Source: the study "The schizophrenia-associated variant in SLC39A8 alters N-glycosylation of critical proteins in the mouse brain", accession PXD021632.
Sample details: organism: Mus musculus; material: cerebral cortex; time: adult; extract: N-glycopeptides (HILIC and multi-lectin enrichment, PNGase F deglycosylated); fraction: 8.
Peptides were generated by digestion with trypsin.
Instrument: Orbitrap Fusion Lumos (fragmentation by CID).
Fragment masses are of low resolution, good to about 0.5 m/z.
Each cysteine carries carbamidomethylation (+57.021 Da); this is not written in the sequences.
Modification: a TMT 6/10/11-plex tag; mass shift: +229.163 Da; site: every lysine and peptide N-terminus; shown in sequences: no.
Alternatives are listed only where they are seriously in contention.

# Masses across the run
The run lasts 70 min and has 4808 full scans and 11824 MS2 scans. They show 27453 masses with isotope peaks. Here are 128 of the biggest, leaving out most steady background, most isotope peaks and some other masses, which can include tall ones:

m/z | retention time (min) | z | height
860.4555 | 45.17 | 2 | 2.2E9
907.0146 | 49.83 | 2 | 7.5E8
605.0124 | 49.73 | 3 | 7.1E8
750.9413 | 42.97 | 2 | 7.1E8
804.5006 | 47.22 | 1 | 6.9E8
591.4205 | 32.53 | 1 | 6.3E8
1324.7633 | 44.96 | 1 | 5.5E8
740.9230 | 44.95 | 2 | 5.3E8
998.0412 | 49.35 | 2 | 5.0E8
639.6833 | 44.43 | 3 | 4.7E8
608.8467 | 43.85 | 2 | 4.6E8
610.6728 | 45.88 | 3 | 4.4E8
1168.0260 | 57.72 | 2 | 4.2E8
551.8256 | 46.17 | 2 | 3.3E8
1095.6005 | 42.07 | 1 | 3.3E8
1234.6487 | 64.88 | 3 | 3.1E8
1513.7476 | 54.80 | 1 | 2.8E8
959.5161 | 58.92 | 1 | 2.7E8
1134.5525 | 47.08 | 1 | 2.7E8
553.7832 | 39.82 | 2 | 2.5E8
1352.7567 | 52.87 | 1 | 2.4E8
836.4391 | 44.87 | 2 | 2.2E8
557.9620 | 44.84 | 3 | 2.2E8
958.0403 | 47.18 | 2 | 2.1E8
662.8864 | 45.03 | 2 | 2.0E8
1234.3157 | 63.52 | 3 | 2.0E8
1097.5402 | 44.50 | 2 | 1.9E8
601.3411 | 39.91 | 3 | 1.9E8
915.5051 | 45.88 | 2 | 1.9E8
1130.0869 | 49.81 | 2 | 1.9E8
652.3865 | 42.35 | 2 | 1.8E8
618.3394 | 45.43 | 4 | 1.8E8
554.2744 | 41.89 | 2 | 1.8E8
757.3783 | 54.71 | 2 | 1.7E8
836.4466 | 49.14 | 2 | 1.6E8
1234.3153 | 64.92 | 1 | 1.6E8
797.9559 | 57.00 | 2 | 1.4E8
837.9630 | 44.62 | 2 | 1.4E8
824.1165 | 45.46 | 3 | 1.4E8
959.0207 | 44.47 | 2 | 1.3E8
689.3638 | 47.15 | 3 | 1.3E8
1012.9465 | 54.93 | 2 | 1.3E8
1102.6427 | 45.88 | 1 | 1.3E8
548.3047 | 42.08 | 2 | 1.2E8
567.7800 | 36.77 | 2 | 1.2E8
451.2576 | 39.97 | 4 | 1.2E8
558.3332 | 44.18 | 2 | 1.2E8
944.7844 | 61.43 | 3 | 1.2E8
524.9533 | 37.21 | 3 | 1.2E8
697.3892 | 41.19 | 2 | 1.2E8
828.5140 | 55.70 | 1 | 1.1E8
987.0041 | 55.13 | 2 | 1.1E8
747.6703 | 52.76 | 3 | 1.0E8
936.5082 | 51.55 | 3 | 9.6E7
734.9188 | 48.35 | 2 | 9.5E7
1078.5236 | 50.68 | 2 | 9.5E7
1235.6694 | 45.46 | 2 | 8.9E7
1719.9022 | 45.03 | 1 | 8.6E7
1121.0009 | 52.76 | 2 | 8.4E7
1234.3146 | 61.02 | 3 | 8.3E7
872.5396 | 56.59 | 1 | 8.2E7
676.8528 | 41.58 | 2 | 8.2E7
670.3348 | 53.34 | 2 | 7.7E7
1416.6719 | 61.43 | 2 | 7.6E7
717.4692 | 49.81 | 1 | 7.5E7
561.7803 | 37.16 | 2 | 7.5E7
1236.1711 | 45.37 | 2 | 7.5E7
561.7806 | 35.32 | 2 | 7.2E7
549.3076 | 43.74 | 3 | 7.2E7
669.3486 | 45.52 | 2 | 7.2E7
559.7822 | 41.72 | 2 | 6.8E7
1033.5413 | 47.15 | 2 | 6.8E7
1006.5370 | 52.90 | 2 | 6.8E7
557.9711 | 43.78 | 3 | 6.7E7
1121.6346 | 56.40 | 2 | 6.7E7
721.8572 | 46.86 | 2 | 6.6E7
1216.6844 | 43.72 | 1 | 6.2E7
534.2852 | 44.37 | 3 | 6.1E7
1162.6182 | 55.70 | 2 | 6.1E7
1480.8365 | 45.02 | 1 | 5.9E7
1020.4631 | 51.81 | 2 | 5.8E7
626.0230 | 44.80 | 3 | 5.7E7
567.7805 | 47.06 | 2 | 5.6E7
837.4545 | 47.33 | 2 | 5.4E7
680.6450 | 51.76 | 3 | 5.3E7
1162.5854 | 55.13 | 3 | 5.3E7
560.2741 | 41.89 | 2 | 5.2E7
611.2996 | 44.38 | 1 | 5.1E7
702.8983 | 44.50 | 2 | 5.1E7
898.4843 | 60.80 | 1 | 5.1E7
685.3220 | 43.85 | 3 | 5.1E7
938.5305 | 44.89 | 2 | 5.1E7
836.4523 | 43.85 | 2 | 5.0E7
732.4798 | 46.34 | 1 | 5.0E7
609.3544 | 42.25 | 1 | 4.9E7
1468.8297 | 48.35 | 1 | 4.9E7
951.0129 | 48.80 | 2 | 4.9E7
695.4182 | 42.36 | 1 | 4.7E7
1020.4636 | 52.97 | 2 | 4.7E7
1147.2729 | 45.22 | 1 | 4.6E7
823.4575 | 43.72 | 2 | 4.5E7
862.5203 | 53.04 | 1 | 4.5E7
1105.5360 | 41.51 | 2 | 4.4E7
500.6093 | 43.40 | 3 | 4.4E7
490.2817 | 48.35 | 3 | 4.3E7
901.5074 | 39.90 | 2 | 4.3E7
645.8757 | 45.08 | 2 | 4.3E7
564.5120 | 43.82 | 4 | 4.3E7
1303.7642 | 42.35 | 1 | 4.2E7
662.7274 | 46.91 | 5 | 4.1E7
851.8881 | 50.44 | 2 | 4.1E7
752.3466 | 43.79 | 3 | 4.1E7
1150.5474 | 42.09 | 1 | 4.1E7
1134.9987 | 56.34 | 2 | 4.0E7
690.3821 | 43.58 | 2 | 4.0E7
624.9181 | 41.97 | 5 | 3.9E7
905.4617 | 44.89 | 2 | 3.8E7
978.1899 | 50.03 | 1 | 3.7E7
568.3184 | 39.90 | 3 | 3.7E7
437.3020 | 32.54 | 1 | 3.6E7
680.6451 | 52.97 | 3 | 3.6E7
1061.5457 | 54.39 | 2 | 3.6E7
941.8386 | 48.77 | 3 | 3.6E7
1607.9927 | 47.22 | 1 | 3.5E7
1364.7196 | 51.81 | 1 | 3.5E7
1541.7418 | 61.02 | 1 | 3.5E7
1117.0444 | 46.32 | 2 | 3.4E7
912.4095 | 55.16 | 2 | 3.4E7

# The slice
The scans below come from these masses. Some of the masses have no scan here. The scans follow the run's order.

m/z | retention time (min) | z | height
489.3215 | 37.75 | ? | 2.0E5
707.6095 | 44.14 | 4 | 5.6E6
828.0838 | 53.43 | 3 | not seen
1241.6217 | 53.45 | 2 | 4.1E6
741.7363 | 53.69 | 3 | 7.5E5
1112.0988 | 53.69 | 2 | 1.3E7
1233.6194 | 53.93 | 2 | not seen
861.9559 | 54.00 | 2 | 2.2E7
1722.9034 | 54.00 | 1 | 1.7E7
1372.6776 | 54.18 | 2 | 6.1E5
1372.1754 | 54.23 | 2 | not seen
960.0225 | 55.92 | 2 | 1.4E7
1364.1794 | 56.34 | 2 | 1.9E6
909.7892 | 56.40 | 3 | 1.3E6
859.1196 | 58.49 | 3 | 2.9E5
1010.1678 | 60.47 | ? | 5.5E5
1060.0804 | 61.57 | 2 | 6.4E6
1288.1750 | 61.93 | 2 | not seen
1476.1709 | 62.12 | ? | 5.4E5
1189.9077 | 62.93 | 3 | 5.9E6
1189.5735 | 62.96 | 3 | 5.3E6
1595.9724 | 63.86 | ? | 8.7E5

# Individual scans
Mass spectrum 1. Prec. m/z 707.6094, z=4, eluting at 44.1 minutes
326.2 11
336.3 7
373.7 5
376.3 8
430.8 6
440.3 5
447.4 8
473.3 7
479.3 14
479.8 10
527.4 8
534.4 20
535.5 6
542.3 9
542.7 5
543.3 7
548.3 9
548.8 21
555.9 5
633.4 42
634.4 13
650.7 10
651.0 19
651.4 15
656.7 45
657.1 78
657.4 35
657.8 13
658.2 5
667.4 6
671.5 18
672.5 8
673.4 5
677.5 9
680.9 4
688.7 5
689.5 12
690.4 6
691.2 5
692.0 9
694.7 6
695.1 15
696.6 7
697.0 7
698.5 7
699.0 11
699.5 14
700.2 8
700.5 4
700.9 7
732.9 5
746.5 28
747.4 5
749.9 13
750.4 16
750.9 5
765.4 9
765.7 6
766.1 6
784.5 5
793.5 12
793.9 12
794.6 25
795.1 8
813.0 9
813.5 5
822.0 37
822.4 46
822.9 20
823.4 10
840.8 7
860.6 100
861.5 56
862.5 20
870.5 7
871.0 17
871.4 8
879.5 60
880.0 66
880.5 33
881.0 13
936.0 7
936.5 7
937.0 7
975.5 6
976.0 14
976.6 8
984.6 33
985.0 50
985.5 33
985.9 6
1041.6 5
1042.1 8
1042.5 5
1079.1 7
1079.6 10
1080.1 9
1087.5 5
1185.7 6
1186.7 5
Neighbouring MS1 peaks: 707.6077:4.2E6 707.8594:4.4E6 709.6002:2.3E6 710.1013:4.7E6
Peak assignments:
  860.6 b6
  879.5 y14++
  861.5 b6 iso1
  656.7 y16+++ or b11-H2O++
  633.4 b4
  822.0 y13++
  984.6 y16++
  746.5 b5
  534.4 y3
  671.5 y4
  634.4 b4 iso1
  749.9 y11++
  793.5 y12++
  447.4 y2
  376.3 y1
  672.5 y4 iso1
  1079.1 b18++
  473.3 b3
  936.0 y15++
  535.5 y3 iso1
  1185.7 b9
  1041.6 y17++
  555.9 y8++
  1186.7 b9 iso1
  747.4 b5 iso1
Sequence: AATCINPLN(deam)GSVCERPAN(deam)HSAK, 0.95

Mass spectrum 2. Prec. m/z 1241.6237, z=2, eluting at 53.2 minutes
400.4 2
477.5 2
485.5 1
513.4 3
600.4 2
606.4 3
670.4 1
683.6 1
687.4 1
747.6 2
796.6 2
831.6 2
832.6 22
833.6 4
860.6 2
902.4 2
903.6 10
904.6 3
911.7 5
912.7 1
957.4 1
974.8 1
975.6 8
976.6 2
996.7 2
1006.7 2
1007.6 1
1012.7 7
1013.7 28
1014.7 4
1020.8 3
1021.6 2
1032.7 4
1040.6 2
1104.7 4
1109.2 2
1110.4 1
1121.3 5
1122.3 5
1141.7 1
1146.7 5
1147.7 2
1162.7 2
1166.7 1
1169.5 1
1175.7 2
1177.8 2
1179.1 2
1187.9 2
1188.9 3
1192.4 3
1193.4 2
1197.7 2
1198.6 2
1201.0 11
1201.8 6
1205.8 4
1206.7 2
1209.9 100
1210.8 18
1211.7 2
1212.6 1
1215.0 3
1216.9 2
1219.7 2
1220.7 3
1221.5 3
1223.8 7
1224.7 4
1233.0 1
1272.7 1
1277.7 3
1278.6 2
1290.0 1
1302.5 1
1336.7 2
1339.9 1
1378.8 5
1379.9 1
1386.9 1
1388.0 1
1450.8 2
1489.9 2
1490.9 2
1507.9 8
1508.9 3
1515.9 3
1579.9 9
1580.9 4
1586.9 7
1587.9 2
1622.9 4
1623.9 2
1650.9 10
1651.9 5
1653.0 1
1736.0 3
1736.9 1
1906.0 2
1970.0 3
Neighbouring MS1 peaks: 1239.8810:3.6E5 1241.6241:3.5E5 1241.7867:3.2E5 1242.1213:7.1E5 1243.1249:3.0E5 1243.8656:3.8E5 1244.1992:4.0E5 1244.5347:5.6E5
Peak assignments:
  832.6 y5
  903.6 y6
  1650.9 b13
  1579.9 b12
  975.6 b7
  1507.9 y11
  1146.7 y8
  1378.8 y10
  1651.9 b13 iso1
  833.6 y5 iso1
  1580.9 b12 iso1
  1032.7 y7
  1205.8 b9
  1104.7 b8
  606.4 y3
  1277.7 y9
  1970.0 y15
  904.6 y6 iso1
  513.4 b3
  1736.0 y13
  1508.9 y11 iso1
  1187.9 b9-H2O
  1147.7 y8 iso1
  1450.8 b11
  1177.8 a9
  747.6 b5
  600.4 b4
  1489.9 y11-H2O
  1336.7 b10
  1206.7 b9 iso1
  976.6 b7 iso1
  477.5 y2
  1278.6 y9 iso1
  1379.9 y10 iso1
  1736.9 y13 iso1
Sequence: AVISM(ox)LN(deam)ETMNEAPEETK, 0.99

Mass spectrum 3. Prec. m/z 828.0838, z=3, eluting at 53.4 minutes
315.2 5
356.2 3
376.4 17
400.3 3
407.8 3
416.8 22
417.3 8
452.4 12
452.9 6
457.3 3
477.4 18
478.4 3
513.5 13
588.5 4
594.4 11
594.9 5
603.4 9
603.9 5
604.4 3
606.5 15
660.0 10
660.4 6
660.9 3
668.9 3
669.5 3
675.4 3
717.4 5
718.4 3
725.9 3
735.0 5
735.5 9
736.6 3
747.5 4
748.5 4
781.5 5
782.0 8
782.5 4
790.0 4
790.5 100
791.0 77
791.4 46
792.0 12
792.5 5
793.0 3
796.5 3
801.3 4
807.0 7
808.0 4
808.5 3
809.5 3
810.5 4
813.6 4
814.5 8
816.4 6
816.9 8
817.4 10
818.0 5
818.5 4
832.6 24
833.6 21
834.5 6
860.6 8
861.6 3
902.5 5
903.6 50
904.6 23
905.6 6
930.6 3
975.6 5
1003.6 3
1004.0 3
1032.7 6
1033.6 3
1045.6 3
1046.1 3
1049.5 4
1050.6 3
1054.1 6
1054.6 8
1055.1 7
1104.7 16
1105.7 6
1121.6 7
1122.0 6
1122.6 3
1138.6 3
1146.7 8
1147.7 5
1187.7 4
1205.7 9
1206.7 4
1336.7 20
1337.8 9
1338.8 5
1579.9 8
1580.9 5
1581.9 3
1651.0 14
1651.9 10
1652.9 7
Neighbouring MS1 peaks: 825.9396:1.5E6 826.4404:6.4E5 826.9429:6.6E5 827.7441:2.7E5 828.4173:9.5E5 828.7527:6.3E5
The same neutral mass as scan 2, in a different charge state and at about the same time. Shared peaks include that scan's b12, b13, y2, y3, y5, y6, y7 and y8.
Peak assignments:
  790.5 b12++
  903.6 y6
  832.6 y5
  904.6 y6 iso1
  416.8 y5++
  1336.7 b10
  477.4 y2
  376.4 y1
  1104.7 b8
  606.5 y3
  1651.0 b13
  513.5 b3
  452.4 y6++
  594.4 b9-H2O++
  660.0 b10-H2O++
  1651.9 b13 iso1
  1205.7 b9
  1337.8 b10 iso1
  735.5 y4
  603.4 b9++
  814.5 y5-H2O
  816.9 b13-H2O++
  860.6 b6
  1146.7 y8
  1579.9 b12
  1054.1 b17++
  1105.7 b8 iso1
  1032.7 y7
  975.6 b7
  1147.7 y8 iso1
  1580.9 b12 iso1
  1187.7 b9-H2O
  1206.7 b9 iso1
  747.5 b5
  588.5 y3-H2O
  668.9 b10++
  725.9 b11++
  478.4 y2 iso1
  400.3 b2
  861.6 b6 iso1
  1003.6 b16++
  1033.6 y7 iso1
  736.6 y4 iso1
Sequence: AVISM(ox)LN(deam)ETMNEAPEETK, 0.95

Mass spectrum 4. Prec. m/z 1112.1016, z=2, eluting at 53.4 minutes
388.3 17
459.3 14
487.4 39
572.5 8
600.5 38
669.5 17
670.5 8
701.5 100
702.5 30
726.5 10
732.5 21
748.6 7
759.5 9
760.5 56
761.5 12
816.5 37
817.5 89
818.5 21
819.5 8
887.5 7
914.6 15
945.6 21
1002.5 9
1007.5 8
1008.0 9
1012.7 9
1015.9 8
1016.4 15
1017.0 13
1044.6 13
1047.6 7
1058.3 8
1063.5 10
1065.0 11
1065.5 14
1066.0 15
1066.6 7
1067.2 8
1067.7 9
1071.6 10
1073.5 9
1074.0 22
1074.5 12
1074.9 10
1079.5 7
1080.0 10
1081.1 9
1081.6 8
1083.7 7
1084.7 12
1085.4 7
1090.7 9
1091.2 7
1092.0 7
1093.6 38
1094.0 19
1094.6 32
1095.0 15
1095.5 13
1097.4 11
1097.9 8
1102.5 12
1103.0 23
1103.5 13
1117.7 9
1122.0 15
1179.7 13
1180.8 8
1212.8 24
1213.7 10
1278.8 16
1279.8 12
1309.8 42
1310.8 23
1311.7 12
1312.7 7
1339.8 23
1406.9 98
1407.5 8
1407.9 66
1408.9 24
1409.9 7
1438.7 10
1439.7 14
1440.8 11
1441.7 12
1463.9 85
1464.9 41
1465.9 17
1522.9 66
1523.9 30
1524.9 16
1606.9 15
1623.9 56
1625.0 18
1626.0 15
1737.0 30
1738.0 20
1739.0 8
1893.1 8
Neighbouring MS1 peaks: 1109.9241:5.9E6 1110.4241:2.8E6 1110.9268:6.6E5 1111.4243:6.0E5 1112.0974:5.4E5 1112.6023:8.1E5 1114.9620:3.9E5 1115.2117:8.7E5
Peak assignments:
  701.5 y7
  1406.9 y14
  817.5 b6
  1463.9 y15
  1522.9 b13
  760.5 b5
  1623.9 y16
  1309.8 y13
  1464.9 y15 iso1
  487.4 b3
  600.5 b4
  816.5 y8
  702.5 y7 iso1
  1523.9 b13 iso1
  1737.0 y17
  1212.8 y12
  1310.8 y13 iso1
  1103.0 parent-H2O++
  945.6 y9
  732.5 a5 or y15++
  818.5 b6 iso1
  1738.0 y17 iso1
  1625.0 y16 iso1
  388.3 b2
  1278.8 b11
  914.6 b7
  1606.9 y16-NH3
  459.3 a3
  1044.6 y10
  1179.7 b10
  761.5 b5 iso1
  1279.8 b11 iso1
  1213.7 y12 iso1
  1090.7 b9-H2O
  1180.8 b10 iso1
  1893.1 b17
  572.5 a4
Sequence: GTVLCGPPPAVEN(deam)ASLVGVR, 0.98

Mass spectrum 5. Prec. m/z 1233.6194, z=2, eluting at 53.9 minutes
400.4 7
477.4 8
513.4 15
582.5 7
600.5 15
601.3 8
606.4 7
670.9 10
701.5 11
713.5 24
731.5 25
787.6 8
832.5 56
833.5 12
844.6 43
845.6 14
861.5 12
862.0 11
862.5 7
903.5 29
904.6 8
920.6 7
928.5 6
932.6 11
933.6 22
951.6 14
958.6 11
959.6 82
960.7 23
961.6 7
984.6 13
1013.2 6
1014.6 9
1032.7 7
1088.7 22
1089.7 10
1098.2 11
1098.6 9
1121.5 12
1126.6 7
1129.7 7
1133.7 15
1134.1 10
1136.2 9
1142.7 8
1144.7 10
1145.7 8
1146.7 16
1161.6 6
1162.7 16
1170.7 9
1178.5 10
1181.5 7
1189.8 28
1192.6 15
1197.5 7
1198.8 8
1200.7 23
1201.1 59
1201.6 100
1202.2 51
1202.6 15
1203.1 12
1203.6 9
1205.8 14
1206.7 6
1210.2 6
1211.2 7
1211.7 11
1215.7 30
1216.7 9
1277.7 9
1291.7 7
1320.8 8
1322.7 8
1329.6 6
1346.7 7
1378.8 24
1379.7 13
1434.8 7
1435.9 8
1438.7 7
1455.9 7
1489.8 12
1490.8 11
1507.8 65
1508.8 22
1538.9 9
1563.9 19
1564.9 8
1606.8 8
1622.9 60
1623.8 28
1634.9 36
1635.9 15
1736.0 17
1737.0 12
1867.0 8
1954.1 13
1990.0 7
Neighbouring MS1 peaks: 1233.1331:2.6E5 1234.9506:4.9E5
Compared with scan 3, this peptide measures about 16.01 Da lighter. Recurring here: scan 3's b2, b3, y2, y3, y5, y6, y7 and y8. Shifted by that mass: scan 3's b5 to 731.5, b6 to 844.6, b7 to 959.6, b8 to 1088.7, b9 to 1189.8.
Peak assignments:
  959.6 b7
  1507.8 y11
  1622.9 y12
  832.5 y5
  844.6 b6
  1634.9 b13
  903.5 y6
  1189.8 b9
  1623.8 y12 iso1
  731.5 b5
  713.5 b5-H2O
  1378.8 y10
  960.7 b7 iso1
  1508.8 y11 iso1
  1088.7 b8
  1563.9 b12
  1736.0 y13
  1146.7 y8
  1635.9 b13 iso1
  600.5 b4
  513.4 b3
  845.6 b6 iso1
  1379.7 y10 iso1
  1954.1 y15
  1489.8 y11-H2O
  833.5 y5 iso1
  1737.0 y13 iso1
  1089.7 b8 iso1
  1014.6 y7-H2O
  1277.7 y9
  1867.0 y14
  1564.9 b12 iso1
  904.6 y6 iso1
  601.3 b4 iso1
  477.4 y2
  1435.9 b11 iso1
  1320.8 b10
  1606.8 a13
  1032.7 y7
  606.4 y3
  400.4 b2
  1434.8 b11
  1129.7 y8-NH3
  1990.0 b16
  582.5 b4-H2O
Sequence: AVISMLN(deam)ETMNEAPEETK, 0.98

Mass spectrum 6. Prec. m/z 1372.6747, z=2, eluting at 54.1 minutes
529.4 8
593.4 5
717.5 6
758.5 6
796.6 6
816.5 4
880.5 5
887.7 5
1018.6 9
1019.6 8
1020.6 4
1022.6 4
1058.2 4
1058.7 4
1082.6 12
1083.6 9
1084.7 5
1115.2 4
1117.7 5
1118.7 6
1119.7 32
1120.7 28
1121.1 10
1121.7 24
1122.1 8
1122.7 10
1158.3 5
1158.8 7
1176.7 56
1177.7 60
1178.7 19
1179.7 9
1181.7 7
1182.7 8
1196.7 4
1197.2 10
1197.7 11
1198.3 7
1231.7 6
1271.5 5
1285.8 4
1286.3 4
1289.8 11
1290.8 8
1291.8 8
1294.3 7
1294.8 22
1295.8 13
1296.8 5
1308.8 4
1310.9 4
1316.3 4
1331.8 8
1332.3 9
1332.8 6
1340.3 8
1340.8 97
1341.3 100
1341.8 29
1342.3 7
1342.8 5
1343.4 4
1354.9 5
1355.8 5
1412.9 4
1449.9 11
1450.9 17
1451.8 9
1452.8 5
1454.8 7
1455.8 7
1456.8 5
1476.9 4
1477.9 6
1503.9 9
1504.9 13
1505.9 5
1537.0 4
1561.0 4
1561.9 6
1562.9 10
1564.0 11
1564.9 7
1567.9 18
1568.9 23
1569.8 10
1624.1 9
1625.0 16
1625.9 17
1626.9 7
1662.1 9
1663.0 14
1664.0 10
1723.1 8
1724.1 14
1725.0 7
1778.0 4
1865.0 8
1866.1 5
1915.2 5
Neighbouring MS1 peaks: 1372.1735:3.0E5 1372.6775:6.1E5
Peak assignments:
  1176.7 y8
  1119.7 y7
  1120.7 y7 iso1
  1294.8 b10
  1567.9 b12
  1625.9 b13 iso1
  1625.0 b13
  1295.8 b10 iso1
  1082.6 b8
  1449.9 y10
  1564.0 y11 iso1
  1289.8 y9
  1562.9 y11
  1083.6 b8 iso1
  1662.1 y12
  1290.8 y9 iso1
  1181.7 b9
  1454.8 b11
  1455.8 b11 iso1
  1158.8 y8-H2O
  796.6 y4
  593.4 b3
  880.5 b6
  1022.6 y6
Sequence: M(ox)TN(deam)STVSDVLCIGPPEYQEK as its M+1 isotope, 0.85

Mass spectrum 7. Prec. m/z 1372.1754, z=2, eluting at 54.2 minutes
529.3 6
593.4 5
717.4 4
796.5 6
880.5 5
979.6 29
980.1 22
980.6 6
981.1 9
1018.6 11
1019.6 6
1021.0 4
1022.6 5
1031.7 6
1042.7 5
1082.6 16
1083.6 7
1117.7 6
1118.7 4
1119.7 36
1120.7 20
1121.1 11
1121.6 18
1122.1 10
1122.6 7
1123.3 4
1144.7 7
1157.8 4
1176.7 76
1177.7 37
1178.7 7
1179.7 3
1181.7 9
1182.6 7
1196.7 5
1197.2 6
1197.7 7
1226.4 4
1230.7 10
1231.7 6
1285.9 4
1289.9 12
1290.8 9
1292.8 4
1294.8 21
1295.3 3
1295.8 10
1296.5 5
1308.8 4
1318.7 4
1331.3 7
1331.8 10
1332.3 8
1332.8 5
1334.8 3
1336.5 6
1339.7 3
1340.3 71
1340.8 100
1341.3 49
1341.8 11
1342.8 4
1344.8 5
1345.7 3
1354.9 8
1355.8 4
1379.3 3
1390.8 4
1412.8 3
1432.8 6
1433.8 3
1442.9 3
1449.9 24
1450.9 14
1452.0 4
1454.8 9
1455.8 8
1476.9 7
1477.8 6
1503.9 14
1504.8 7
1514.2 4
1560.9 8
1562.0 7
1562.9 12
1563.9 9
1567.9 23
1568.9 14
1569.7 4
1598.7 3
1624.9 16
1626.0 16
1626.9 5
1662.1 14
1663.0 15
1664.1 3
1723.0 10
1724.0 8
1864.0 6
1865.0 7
Peak assignments:
  1176.7 y8
  1177.7 y8 iso1
  1119.7 y7
  1449.9 y10
  1567.9 b12
  1294.8 b10
  1120.7 y7 iso1
  1082.6 b8
  1626.0 b13 iso1
  1624.9 b13
  1663.0 y12 iso1
  1568.9 b12 iso1
  1662.1 y12
  1450.9 y10 iso1
  1289.9 y9
  1562.9 y11
  1181.7 b9
  1290.8 y9 iso1
  1563.9 y11 iso1
  1454.8 b11
  1455.8 b11 iso1
  1865.0 y14 iso1
  1083.6 b8 iso1
  1182.6 b9 iso1
  796.5 y4
  1432.8 y10-NH3
  1864.0 y14
  593.4 b3
  880.5 b6
  1022.6 y6
  1433.8 y10-NH3 iso1
Sequence: M(ox)TN(deam)STVSDVLCIGPPEYQEK, 0.95

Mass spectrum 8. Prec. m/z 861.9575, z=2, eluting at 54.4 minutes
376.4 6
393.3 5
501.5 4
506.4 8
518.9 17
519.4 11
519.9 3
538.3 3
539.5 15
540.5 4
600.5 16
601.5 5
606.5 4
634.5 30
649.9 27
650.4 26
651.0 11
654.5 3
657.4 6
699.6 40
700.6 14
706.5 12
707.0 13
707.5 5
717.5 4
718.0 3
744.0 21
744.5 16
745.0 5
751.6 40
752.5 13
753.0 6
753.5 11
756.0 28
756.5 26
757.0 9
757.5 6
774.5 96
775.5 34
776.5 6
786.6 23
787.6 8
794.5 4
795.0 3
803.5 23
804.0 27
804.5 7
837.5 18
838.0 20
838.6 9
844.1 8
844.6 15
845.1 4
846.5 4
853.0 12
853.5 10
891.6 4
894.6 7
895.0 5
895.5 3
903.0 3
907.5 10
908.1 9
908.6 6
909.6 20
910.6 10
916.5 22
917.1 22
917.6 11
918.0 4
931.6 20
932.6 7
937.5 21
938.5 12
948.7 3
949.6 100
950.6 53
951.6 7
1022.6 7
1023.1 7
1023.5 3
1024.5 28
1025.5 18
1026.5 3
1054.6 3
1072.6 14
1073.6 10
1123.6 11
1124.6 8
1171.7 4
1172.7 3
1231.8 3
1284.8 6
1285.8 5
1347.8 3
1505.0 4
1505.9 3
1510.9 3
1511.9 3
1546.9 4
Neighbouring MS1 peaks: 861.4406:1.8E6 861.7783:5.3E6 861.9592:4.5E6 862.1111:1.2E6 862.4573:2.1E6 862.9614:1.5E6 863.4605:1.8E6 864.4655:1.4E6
Peak assignments:
  949.6 b7
  774.5 y8
  950.6 b7 iso1
  699.6 b5
  775.5 y8 iso1
  1024.5 y10
  786.6 b6
  937.5 y9
  931.6 b7-H2O
  1025.5 y10 iso1
  600.5 b4
  700.6 b5 iso1
  853.0 parent-H2O++
  938.5 y9 iso1
  1123.6 y11
  787.6 b6 iso1
  1124.6 y11 iso1
  932.6 b7-H2O iso1
  601.5 b4 iso1
  1505.0 b13
  501.5 b3
  1505.9 b13 iso1
  1231.8 b10
Sequence: LSAVVSYPNADSATV, 0.99

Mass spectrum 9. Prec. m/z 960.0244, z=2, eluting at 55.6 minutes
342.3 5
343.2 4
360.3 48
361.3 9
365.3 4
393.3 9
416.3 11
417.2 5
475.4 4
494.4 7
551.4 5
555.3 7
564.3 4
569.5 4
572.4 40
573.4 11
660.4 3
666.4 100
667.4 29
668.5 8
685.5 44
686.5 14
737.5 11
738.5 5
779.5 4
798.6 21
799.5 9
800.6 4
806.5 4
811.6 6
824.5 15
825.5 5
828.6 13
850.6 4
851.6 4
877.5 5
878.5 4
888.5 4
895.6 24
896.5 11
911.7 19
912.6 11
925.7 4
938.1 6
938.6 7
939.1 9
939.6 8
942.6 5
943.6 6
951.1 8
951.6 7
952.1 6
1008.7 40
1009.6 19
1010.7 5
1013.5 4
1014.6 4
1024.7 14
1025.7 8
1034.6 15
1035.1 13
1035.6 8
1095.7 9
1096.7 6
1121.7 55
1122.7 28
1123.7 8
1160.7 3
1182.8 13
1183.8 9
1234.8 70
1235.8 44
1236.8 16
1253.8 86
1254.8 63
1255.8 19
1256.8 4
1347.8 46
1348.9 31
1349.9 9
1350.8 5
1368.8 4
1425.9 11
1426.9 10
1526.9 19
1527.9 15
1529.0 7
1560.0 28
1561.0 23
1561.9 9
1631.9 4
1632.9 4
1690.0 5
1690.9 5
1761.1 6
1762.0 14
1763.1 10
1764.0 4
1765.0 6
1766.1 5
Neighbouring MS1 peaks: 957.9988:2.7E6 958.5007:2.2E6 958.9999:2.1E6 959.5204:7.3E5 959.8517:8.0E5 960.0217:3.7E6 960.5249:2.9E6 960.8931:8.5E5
Peak assignments:
  666.4 b4
  1253.8 y12
  1234.8 b10
  1254.8 y12 iso1
  1121.7 b9
  360.3 y3
  1347.8 b11
  685.5 y6
  1235.8 b10 iso1
  1008.7 b8
  572.4 y5
  1348.9 b11 iso1
  1560.0 b13
  1122.7 b9 iso1
  895.6 b7
  1561.0 b13 iso1
  798.6 y7
  1009.6 b8 iso1
  1526.9 y15
  911.7 y8
  1527.9 y15 iso1
  824.5 b6
  1024.7 y9
  686.5 y6 iso1
  1182.8 y11
  896.5 b7 iso1
  737.5 b5
  912.6 y8 iso1
  1425.9 y14
  573.4 y5 iso1
  1183.8 y11 iso1
  1095.7 y10
  799.5 y7 iso1
  361.3 y3 iso1
  393.3 b1
  951.1 parent-H2O++
  1025.7 y9 iso1
  494.4 b2
  555.3 y5-NH3
  1096.7 y10 iso1
  825.5 b6 iso1
  342.3 y3-H2O
  738.5 b5 iso1
  877.5 b7-H2O
  551.4 b3
  475.4 y4
  806.5 b6-H2O
  365.3 a1
  1368.8 y13
Sequence: YTGN(deam)ASALLILPDQGR, 0.99

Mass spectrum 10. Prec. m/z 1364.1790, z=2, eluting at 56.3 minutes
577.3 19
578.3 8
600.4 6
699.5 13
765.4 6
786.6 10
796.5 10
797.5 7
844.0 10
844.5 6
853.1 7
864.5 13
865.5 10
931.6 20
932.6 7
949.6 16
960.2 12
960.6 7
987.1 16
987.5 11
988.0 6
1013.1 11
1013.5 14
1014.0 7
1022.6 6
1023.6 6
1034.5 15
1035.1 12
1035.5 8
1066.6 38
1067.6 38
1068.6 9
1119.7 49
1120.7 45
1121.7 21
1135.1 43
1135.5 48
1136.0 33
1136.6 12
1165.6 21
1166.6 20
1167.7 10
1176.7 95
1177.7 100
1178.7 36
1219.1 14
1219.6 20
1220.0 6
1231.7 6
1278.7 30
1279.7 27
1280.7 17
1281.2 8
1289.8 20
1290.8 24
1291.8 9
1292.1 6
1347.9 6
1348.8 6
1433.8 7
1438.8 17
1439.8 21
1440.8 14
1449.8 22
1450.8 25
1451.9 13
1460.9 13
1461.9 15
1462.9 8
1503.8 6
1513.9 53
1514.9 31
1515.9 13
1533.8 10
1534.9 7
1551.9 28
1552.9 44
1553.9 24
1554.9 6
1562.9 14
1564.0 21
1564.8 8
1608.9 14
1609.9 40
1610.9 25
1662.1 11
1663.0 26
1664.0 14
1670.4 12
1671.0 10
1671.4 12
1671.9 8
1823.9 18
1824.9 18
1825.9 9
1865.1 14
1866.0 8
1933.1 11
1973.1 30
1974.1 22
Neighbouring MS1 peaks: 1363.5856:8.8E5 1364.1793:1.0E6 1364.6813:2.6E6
Compared with scan 7, the neutral mass is about 15.99 Da lighter. Shared peaks include scan 7's y4, y6, y7, y8, y9, y10, y11 and y12. Shifted by that mass: that scan's b3 to 577.3, b6 to 864.5, b8 to 1066.6, b9 to 1165.6, b10 to 1278.7.
Peak assignments:
  1176.7 y8
  1119.7 y7
  1066.6 b8
  1278.7 b10
  1551.9 b12
  1279.7 b10 iso1
  1449.8 y10
  1165.6 b9
  1166.6 b9 iso1
  1289.8 y9
  577.3 b3
  1438.8 b11
  1608.9 b13
  1562.9 y11
  864.5 b6
  1662.1 y12
  1533.8 b12-H2O
  796.5 y4
  578.3 b3 iso1
  1022.6 y6
  765.4 b5
Sequence: MTN(deam)STVSDVLCIGPPEYQEK, 0.95

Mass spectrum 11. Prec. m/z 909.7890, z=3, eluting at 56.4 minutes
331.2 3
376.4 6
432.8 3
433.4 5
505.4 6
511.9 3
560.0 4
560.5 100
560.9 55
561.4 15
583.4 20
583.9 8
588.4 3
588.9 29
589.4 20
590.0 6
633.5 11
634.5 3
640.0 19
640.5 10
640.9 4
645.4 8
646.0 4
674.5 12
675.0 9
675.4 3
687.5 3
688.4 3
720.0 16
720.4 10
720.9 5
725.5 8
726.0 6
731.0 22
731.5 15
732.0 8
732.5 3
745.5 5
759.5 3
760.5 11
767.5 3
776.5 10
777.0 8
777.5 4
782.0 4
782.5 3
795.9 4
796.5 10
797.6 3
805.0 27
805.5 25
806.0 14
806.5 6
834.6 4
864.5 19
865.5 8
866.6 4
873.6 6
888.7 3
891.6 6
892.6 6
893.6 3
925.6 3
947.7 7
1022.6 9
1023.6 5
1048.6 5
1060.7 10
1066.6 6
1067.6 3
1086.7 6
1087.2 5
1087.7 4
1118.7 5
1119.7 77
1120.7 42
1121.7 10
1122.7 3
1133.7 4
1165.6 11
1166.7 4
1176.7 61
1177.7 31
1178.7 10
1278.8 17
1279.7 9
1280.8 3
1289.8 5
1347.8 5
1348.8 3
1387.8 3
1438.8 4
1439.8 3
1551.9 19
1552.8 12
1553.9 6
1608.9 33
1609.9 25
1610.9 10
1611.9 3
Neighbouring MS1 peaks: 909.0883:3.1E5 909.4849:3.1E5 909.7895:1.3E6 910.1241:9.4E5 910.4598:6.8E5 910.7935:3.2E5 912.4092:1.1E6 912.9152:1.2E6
Same neutral mass as scan 10, in a different charge state and at about the same time. The peaks in common include that scan's b11, b12, b13, y4, y6, y7, y8 and y9.
Peak assignments:
  560.5 y7++
  1119.7 y7
  1176.7 y8
  1120.7 y7 iso1
  1608.9 b13
  1177.7 y8 iso1
  588.9 y8++
  805.0 b13++
  1609.9 b13 iso1
  583.4 b9++
  864.5 b6
  1551.9 b12
  640.0 b10++
  1278.8 b10
  720.0 b11++
  1552.8 b12 iso1
  1165.6 b9
  633.5 y3
  796.5 y4
  776.5 b12++
  1279.7 b10 iso1
  1022.6 y6
  725.5 y10++
  865.5 b6 iso1
  645.4 y9++
  376.4 y1
  505.4 y2
  1066.6 b8
  1289.8 y9
  1166.7 b9 iso1
  782.0 y11++
  1438.8 b11
  1133.7 y18++
  795.9 b13-H2O++
  767.5 b12-H2O++
  1439.8 b11 iso1
  797.6 y4 iso1
  1067.6 b8 iso1
  925.6 y5
  511.9 y6++
  634.5 y3 iso1
Sequence: MTN(deam)STVSDVLCIGPPEYQEK, 0.90

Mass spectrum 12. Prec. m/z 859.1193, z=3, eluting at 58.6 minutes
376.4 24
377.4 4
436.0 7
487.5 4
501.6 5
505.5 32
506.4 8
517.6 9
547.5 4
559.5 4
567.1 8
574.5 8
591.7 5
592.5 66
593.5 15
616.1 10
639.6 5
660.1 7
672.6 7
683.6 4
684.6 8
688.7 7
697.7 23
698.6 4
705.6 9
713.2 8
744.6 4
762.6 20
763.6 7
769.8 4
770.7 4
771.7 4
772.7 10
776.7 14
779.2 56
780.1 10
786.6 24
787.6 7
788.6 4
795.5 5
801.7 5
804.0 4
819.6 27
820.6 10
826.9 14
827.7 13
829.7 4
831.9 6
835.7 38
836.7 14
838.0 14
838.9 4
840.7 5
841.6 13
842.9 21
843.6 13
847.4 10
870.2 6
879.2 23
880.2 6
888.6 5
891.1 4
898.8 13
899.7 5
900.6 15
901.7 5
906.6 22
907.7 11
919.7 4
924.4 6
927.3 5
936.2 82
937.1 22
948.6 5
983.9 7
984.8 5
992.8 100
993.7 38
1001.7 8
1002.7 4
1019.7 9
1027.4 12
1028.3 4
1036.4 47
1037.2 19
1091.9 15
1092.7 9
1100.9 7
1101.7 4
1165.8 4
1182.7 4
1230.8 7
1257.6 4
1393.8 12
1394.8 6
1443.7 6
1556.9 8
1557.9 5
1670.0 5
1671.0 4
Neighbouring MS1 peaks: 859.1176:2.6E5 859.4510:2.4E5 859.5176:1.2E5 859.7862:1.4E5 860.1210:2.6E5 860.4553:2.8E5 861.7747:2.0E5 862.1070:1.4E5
Peak assignments:
  992.8 b16++
  936.2 b15++
  592.5 y3
  779.2 b11++
  1036.4 b17++
  835.7 b12++
  505.5 y2
  819.6 y6
  376.4 y1
  697.7 b10++
  879.2 b13++
  906.6 y7
  762.6 y5
  900.6 b6
  1091.9 b18-H2O++
  593.5 y3 iso1
  898.8 b14-H2O++
  1027.4 b17-H2O++
  1393.8 b10
  820.6 y6 iso1
  616.1 b9++
  705.6 y4
  1019.7 y8
  1001.7 b7
  506.4 y2 iso1
  1556.9 b11
  574.5 y3-H2O
  1100.9 b18++
  763.6 y5 iso1
  672.6 b4
  1230.8 b9
  1394.8 b10 iso1
  901.7 b6 iso1
  801.7 y6-H2O
  888.6 y7-H2O
  1670.0 b12
  1182.7 y9
  559.5 b3
  744.6 y5-H2O
  1165.8 y9-NH3
  1671.0 b12 iso1
  487.5 y2-H2O
  377.4 y1 iso1
Sequence: TVEIN(deam)LTNDYYLSGGLSEK, 0.60; TVEINLTN(deam)DYYLSGGLSEK, 0.25
The site of the modification is ambiguous.

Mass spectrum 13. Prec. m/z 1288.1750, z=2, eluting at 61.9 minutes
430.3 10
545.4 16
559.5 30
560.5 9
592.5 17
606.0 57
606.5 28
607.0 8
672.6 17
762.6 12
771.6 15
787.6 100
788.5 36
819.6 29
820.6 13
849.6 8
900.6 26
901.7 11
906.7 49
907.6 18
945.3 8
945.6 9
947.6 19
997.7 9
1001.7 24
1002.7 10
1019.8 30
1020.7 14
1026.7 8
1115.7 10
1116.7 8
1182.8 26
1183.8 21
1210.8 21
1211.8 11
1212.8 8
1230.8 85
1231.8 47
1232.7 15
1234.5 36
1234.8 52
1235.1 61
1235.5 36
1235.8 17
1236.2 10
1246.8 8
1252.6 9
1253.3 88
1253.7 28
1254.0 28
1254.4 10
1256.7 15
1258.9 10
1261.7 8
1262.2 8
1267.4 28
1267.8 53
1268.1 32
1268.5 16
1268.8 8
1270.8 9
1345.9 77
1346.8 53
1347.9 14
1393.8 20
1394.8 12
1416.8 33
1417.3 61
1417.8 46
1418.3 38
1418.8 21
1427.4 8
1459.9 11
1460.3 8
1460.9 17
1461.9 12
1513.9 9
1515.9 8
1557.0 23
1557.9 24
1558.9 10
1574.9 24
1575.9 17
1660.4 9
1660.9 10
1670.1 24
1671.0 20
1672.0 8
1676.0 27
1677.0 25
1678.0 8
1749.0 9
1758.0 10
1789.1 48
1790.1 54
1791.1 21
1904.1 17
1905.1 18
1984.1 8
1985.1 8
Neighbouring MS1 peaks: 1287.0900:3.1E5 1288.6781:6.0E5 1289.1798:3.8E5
Peak assignments:
  787.6 b5
  1230.8 b9
  1345.9 y10
  1790.1 y14 iso1
  1346.8 y10 iso1
  906.7 y7
  1789.1 y14
  1231.8 b9 iso1
  788.5 b5 iso1
  1019.8 y8
  559.5 b3
  819.6 y6
  1676.0 y13
  1182.8 y9
  900.6 b6
  1677.0 y13 iso1
  1574.9 y12
  1670.1 b12
  1001.7 b7
  1557.0 b11
  1183.8 y9 iso1
  1393.8 b10
  1671.0 b12 iso1
  1905.1 y15 iso1
  907.6 y7 iso1
  1575.9 y12 iso1
  1904.1 y15
  1460.9 y11
  672.6 b4
  592.5 y3
  1020.7 y8 iso1
  820.6 y6 iso1
  1461.9 y11 iso1
  1394.8 b10 iso1
  762.6 y5
  901.7 b6 iso1
  1115.7 b8
  430.3 b2
  560.5 b3 iso1
  1116.7 b8 iso1
  1984.1 b16
  1985.1 b16 iso1
Sequence: TVEIN(deam)LTNDYYLSGGLSEK, 0.99

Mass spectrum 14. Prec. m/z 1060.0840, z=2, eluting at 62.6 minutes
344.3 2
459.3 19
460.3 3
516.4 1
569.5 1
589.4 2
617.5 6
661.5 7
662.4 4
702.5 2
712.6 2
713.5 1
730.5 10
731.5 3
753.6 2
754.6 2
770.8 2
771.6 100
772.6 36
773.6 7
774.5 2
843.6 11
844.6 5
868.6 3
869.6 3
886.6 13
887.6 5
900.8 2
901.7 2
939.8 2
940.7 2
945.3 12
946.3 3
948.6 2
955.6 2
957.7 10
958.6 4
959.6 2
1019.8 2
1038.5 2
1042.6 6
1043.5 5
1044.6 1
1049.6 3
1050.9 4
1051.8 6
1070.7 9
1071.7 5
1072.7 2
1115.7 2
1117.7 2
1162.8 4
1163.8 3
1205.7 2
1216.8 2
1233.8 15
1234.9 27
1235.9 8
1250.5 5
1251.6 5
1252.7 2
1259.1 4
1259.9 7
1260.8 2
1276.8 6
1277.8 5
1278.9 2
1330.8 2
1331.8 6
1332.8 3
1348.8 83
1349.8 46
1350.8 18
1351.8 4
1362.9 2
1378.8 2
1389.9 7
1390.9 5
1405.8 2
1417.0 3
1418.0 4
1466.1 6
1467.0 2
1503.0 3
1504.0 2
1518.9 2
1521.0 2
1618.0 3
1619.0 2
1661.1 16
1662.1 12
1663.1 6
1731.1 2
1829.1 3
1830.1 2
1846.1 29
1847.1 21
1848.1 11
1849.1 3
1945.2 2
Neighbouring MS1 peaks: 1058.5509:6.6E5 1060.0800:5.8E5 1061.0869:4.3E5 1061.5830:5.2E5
Peak assignments:
  771.6 y7
  1348.8 b10
  1349.8 b10 iso1
  772.6 y7 iso1
  1846.1 b15
  1847.1 b15 iso1
  459.3 b2
  1661.1 y15
  1233.8 b9
  886.6 y8
  1662.1 y15 iso1
  843.6 b6
  957.7 b7
  730.5 b5
  1070.7 b8
  1389.9 y12
  1259.9 y11-NH3
  1331.8 b10-NH3
  1276.8 y11
  617.5 b4
  1277.8 y11 iso1
  844.6 b6 iso1
  887.6 y8 iso1
  1390.9 y12 iso1
  1071.7 b8 iso1
  958.6 b7 iso1
  1162.8 y10
  868.6 y8-H2O
  1332.8 b10-NH3 iso1
  731.5 b5 iso1
  1049.6 y9
  1829.1 b15-NH3
  460.3 b2 iso1
  1163.8 y10 iso1
  1618.0 b13
  1503.0 y13
  1518.9 b12
  939.8 b7-H2O
  702.5 a5
  1619.0 b13 iso1
  1330.8 b10-H2O
  712.6 b5-H2O
  1504.0 y13 iso1
  1830.1 b15-NH3 iso1
  1731.1 b14
  1260.8 y11-NH3 iso1
  344.3 b1
  1945.2 b16
  1405.8 b11
  516.4 b3
Sequence: NDGTILNLYN(deam)GLVLDVR, 0.99

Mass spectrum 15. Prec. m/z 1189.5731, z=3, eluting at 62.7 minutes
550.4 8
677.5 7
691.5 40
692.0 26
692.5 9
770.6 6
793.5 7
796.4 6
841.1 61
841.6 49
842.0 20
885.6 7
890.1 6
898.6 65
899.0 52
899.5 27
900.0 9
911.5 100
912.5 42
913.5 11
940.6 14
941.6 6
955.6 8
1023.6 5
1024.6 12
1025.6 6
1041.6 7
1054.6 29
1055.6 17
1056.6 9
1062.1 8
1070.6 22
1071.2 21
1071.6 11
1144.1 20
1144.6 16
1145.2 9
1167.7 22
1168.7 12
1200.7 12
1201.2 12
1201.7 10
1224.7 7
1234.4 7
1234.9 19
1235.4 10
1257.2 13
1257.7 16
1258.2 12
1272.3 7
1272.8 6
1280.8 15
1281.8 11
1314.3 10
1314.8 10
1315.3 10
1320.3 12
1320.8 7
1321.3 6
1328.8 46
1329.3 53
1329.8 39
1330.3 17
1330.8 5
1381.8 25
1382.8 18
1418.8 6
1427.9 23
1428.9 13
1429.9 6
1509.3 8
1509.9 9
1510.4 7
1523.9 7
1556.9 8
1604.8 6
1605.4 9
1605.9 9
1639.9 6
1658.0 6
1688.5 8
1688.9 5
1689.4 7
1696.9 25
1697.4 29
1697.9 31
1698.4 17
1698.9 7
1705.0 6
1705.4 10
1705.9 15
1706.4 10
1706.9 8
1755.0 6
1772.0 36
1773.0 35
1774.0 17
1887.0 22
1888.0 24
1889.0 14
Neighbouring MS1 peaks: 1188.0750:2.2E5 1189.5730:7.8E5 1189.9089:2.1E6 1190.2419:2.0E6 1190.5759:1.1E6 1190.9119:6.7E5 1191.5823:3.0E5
Peak assignments:
  911.5 b5
  898.6 b11++
  841.1 b10++
  1328.8 y20++
  912.5 b5 iso1
  691.5 b7++
  1772.0 y14
  1773.0 y14 iso1
  1054.6 y8
  1696.9 b24++
  1381.8 b7
  1888.0 y15 iso1
  1427.9 y11
  1887.0 y15
  1070.6 b14++ or y24+++
  1167.7 y9
  1144.1 b15++
  1382.8 b7 iso1
  1055.6 y8 iso1
  1280.8 y10
  940.6 y7
  1428.9 y11 iso1
  1257.2 b17++
  1024.6 b6
  1200.7 b16++
  1168.7 y9 iso1
  1281.8 y10 iso1
  1314.3 b18++
  1556.9 y12
  550.4 y4
  955.6 b12++
  1509.3 b21++
  793.5 y6
  1272.3 y19++
  1755.0 y14-NH3
  1604.8 y24++
  1025.6 b6 iso1
  941.6 y7 iso1
  796.4 b4
  1658.0 y13
Sequence: EYCNDLKPSDN(deam)NTEFLLNFNEFIDR, 0.85; EYCNDLKPSDNN(deam)TEFLLNFNEFIDR, 0.10
The site of the modification is ambiguous.

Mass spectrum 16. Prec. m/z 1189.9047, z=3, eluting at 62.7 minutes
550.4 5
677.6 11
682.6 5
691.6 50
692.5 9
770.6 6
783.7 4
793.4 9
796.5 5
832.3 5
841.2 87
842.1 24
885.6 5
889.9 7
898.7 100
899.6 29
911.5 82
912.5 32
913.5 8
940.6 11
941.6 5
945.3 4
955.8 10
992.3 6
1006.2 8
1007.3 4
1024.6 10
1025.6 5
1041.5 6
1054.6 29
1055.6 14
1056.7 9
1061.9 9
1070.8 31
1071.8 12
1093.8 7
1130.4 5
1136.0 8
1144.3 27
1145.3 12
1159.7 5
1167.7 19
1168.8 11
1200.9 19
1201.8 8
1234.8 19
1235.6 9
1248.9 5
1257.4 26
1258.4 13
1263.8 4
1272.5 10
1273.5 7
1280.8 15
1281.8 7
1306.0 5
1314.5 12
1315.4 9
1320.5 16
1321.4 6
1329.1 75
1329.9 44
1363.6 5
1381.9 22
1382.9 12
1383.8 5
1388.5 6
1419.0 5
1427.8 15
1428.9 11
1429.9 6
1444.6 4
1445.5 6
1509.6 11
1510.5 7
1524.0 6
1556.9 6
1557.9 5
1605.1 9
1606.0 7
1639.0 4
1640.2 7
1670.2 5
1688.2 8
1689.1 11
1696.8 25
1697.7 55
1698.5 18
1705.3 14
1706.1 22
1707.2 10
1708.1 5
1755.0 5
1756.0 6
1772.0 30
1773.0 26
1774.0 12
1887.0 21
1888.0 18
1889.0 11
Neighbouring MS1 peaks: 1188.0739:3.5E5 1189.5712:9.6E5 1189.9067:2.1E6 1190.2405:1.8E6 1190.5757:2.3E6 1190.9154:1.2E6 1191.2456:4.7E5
Compared with scan 15, the neutral mass is about 0.99 Da heavier. The peaks in common include that scan's y6, y7, y8, y9, y10, y11, y12 and y20++.
Peak assignments:
  898.7 b11++
  841.2 b10++
  911.5 b5
  1329.1 y20++
  1697.7 b24++
  691.6 b7++
  912.5 b5 iso1
  1070.8 y24+++ or b14++
  1054.6 y8
  1381.9 b7
  1167.7 y9
  1320.5 y20-H2O++
  1280.8 y10
  1427.8 y11
  1055.6 y8 iso1
  1382.9 b7 iso1
  1428.9 y11 iso1
  1168.8 y9 iso1
  940.6 y7
  1024.6 b6
  793.4 y6
  1281.8 y10 iso1
  1445.5 b20++
  1524.0 y23++
  1556.9 y12
  1756.0 y14-H2O iso1
  1388.5 b19++
  550.4 y4
  1557.9 y12 iso1
  682.6 b3
  1025.6 b6 iso1
  1755.0 y14-H2O
  796.5 b4
  941.6 y7 iso1
  1248.9 b17-H2O++
  783.7 b9++
Sequence: EYCNDLKPSDN(deam)N(deam)TEFLLNFNEFIDR, 0.80; EYCNDLKPSDN(deam)NTEFLLNFNEFIDR as its M+1 isotope, 0.05
The extra dalton could be deamidation or an isotope peak.

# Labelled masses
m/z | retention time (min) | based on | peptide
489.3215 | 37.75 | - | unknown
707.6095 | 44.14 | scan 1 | AATCINPLN(deam)GSVCERPAN(deam)HSAK
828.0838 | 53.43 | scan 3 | AVISM(ox)LN(deam)ETMNEAPEETK
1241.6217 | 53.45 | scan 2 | AVISM(ox)LN(deam)ETMNEAPEETK
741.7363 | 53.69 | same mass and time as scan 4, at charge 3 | GTVLCGPPPAVEN(deam)ASLVGVR
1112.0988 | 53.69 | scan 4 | GTVLCGPPPAVEN(deam)ASLVGVR
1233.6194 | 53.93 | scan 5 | AVISMLN(deam)ETMNEAPEETK
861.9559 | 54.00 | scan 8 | LSAVVSYPNADSATV
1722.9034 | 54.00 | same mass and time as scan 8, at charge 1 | LSAVVSYPNADSATV
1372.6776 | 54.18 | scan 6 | M(ox)TN(deam)STVSDVLCIGPPEYQEK as its M+1 isotope
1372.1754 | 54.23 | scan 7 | M(ox)TN(deam)STVSDVLCIGPPEYQEK
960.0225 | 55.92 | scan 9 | YTGN(deam)ASALLILPDQGR
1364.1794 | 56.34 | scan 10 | MTN(deam)STVSDVLCIGPPEYQEK
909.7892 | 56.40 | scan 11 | MTN(deam)STVSDVLCIGPPEYQEK
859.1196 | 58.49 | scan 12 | TVEIN(deam)LTNDYYLSGGLSEK (site uncertain)
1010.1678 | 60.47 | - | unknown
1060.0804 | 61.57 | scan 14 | NDGTILNLYN(deam)GLVLDVR
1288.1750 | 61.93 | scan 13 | TVEIN(deam)LTNDYYLSGGLSEK
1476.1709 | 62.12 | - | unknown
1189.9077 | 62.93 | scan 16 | EYCNDLKPSDN(deam)N(deam)TEFLLNFNEFIDR (uncertain)
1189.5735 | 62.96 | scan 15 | EYCNDLKPSDN(deam)NTEFLLNFNEFIDR (site uncertain)
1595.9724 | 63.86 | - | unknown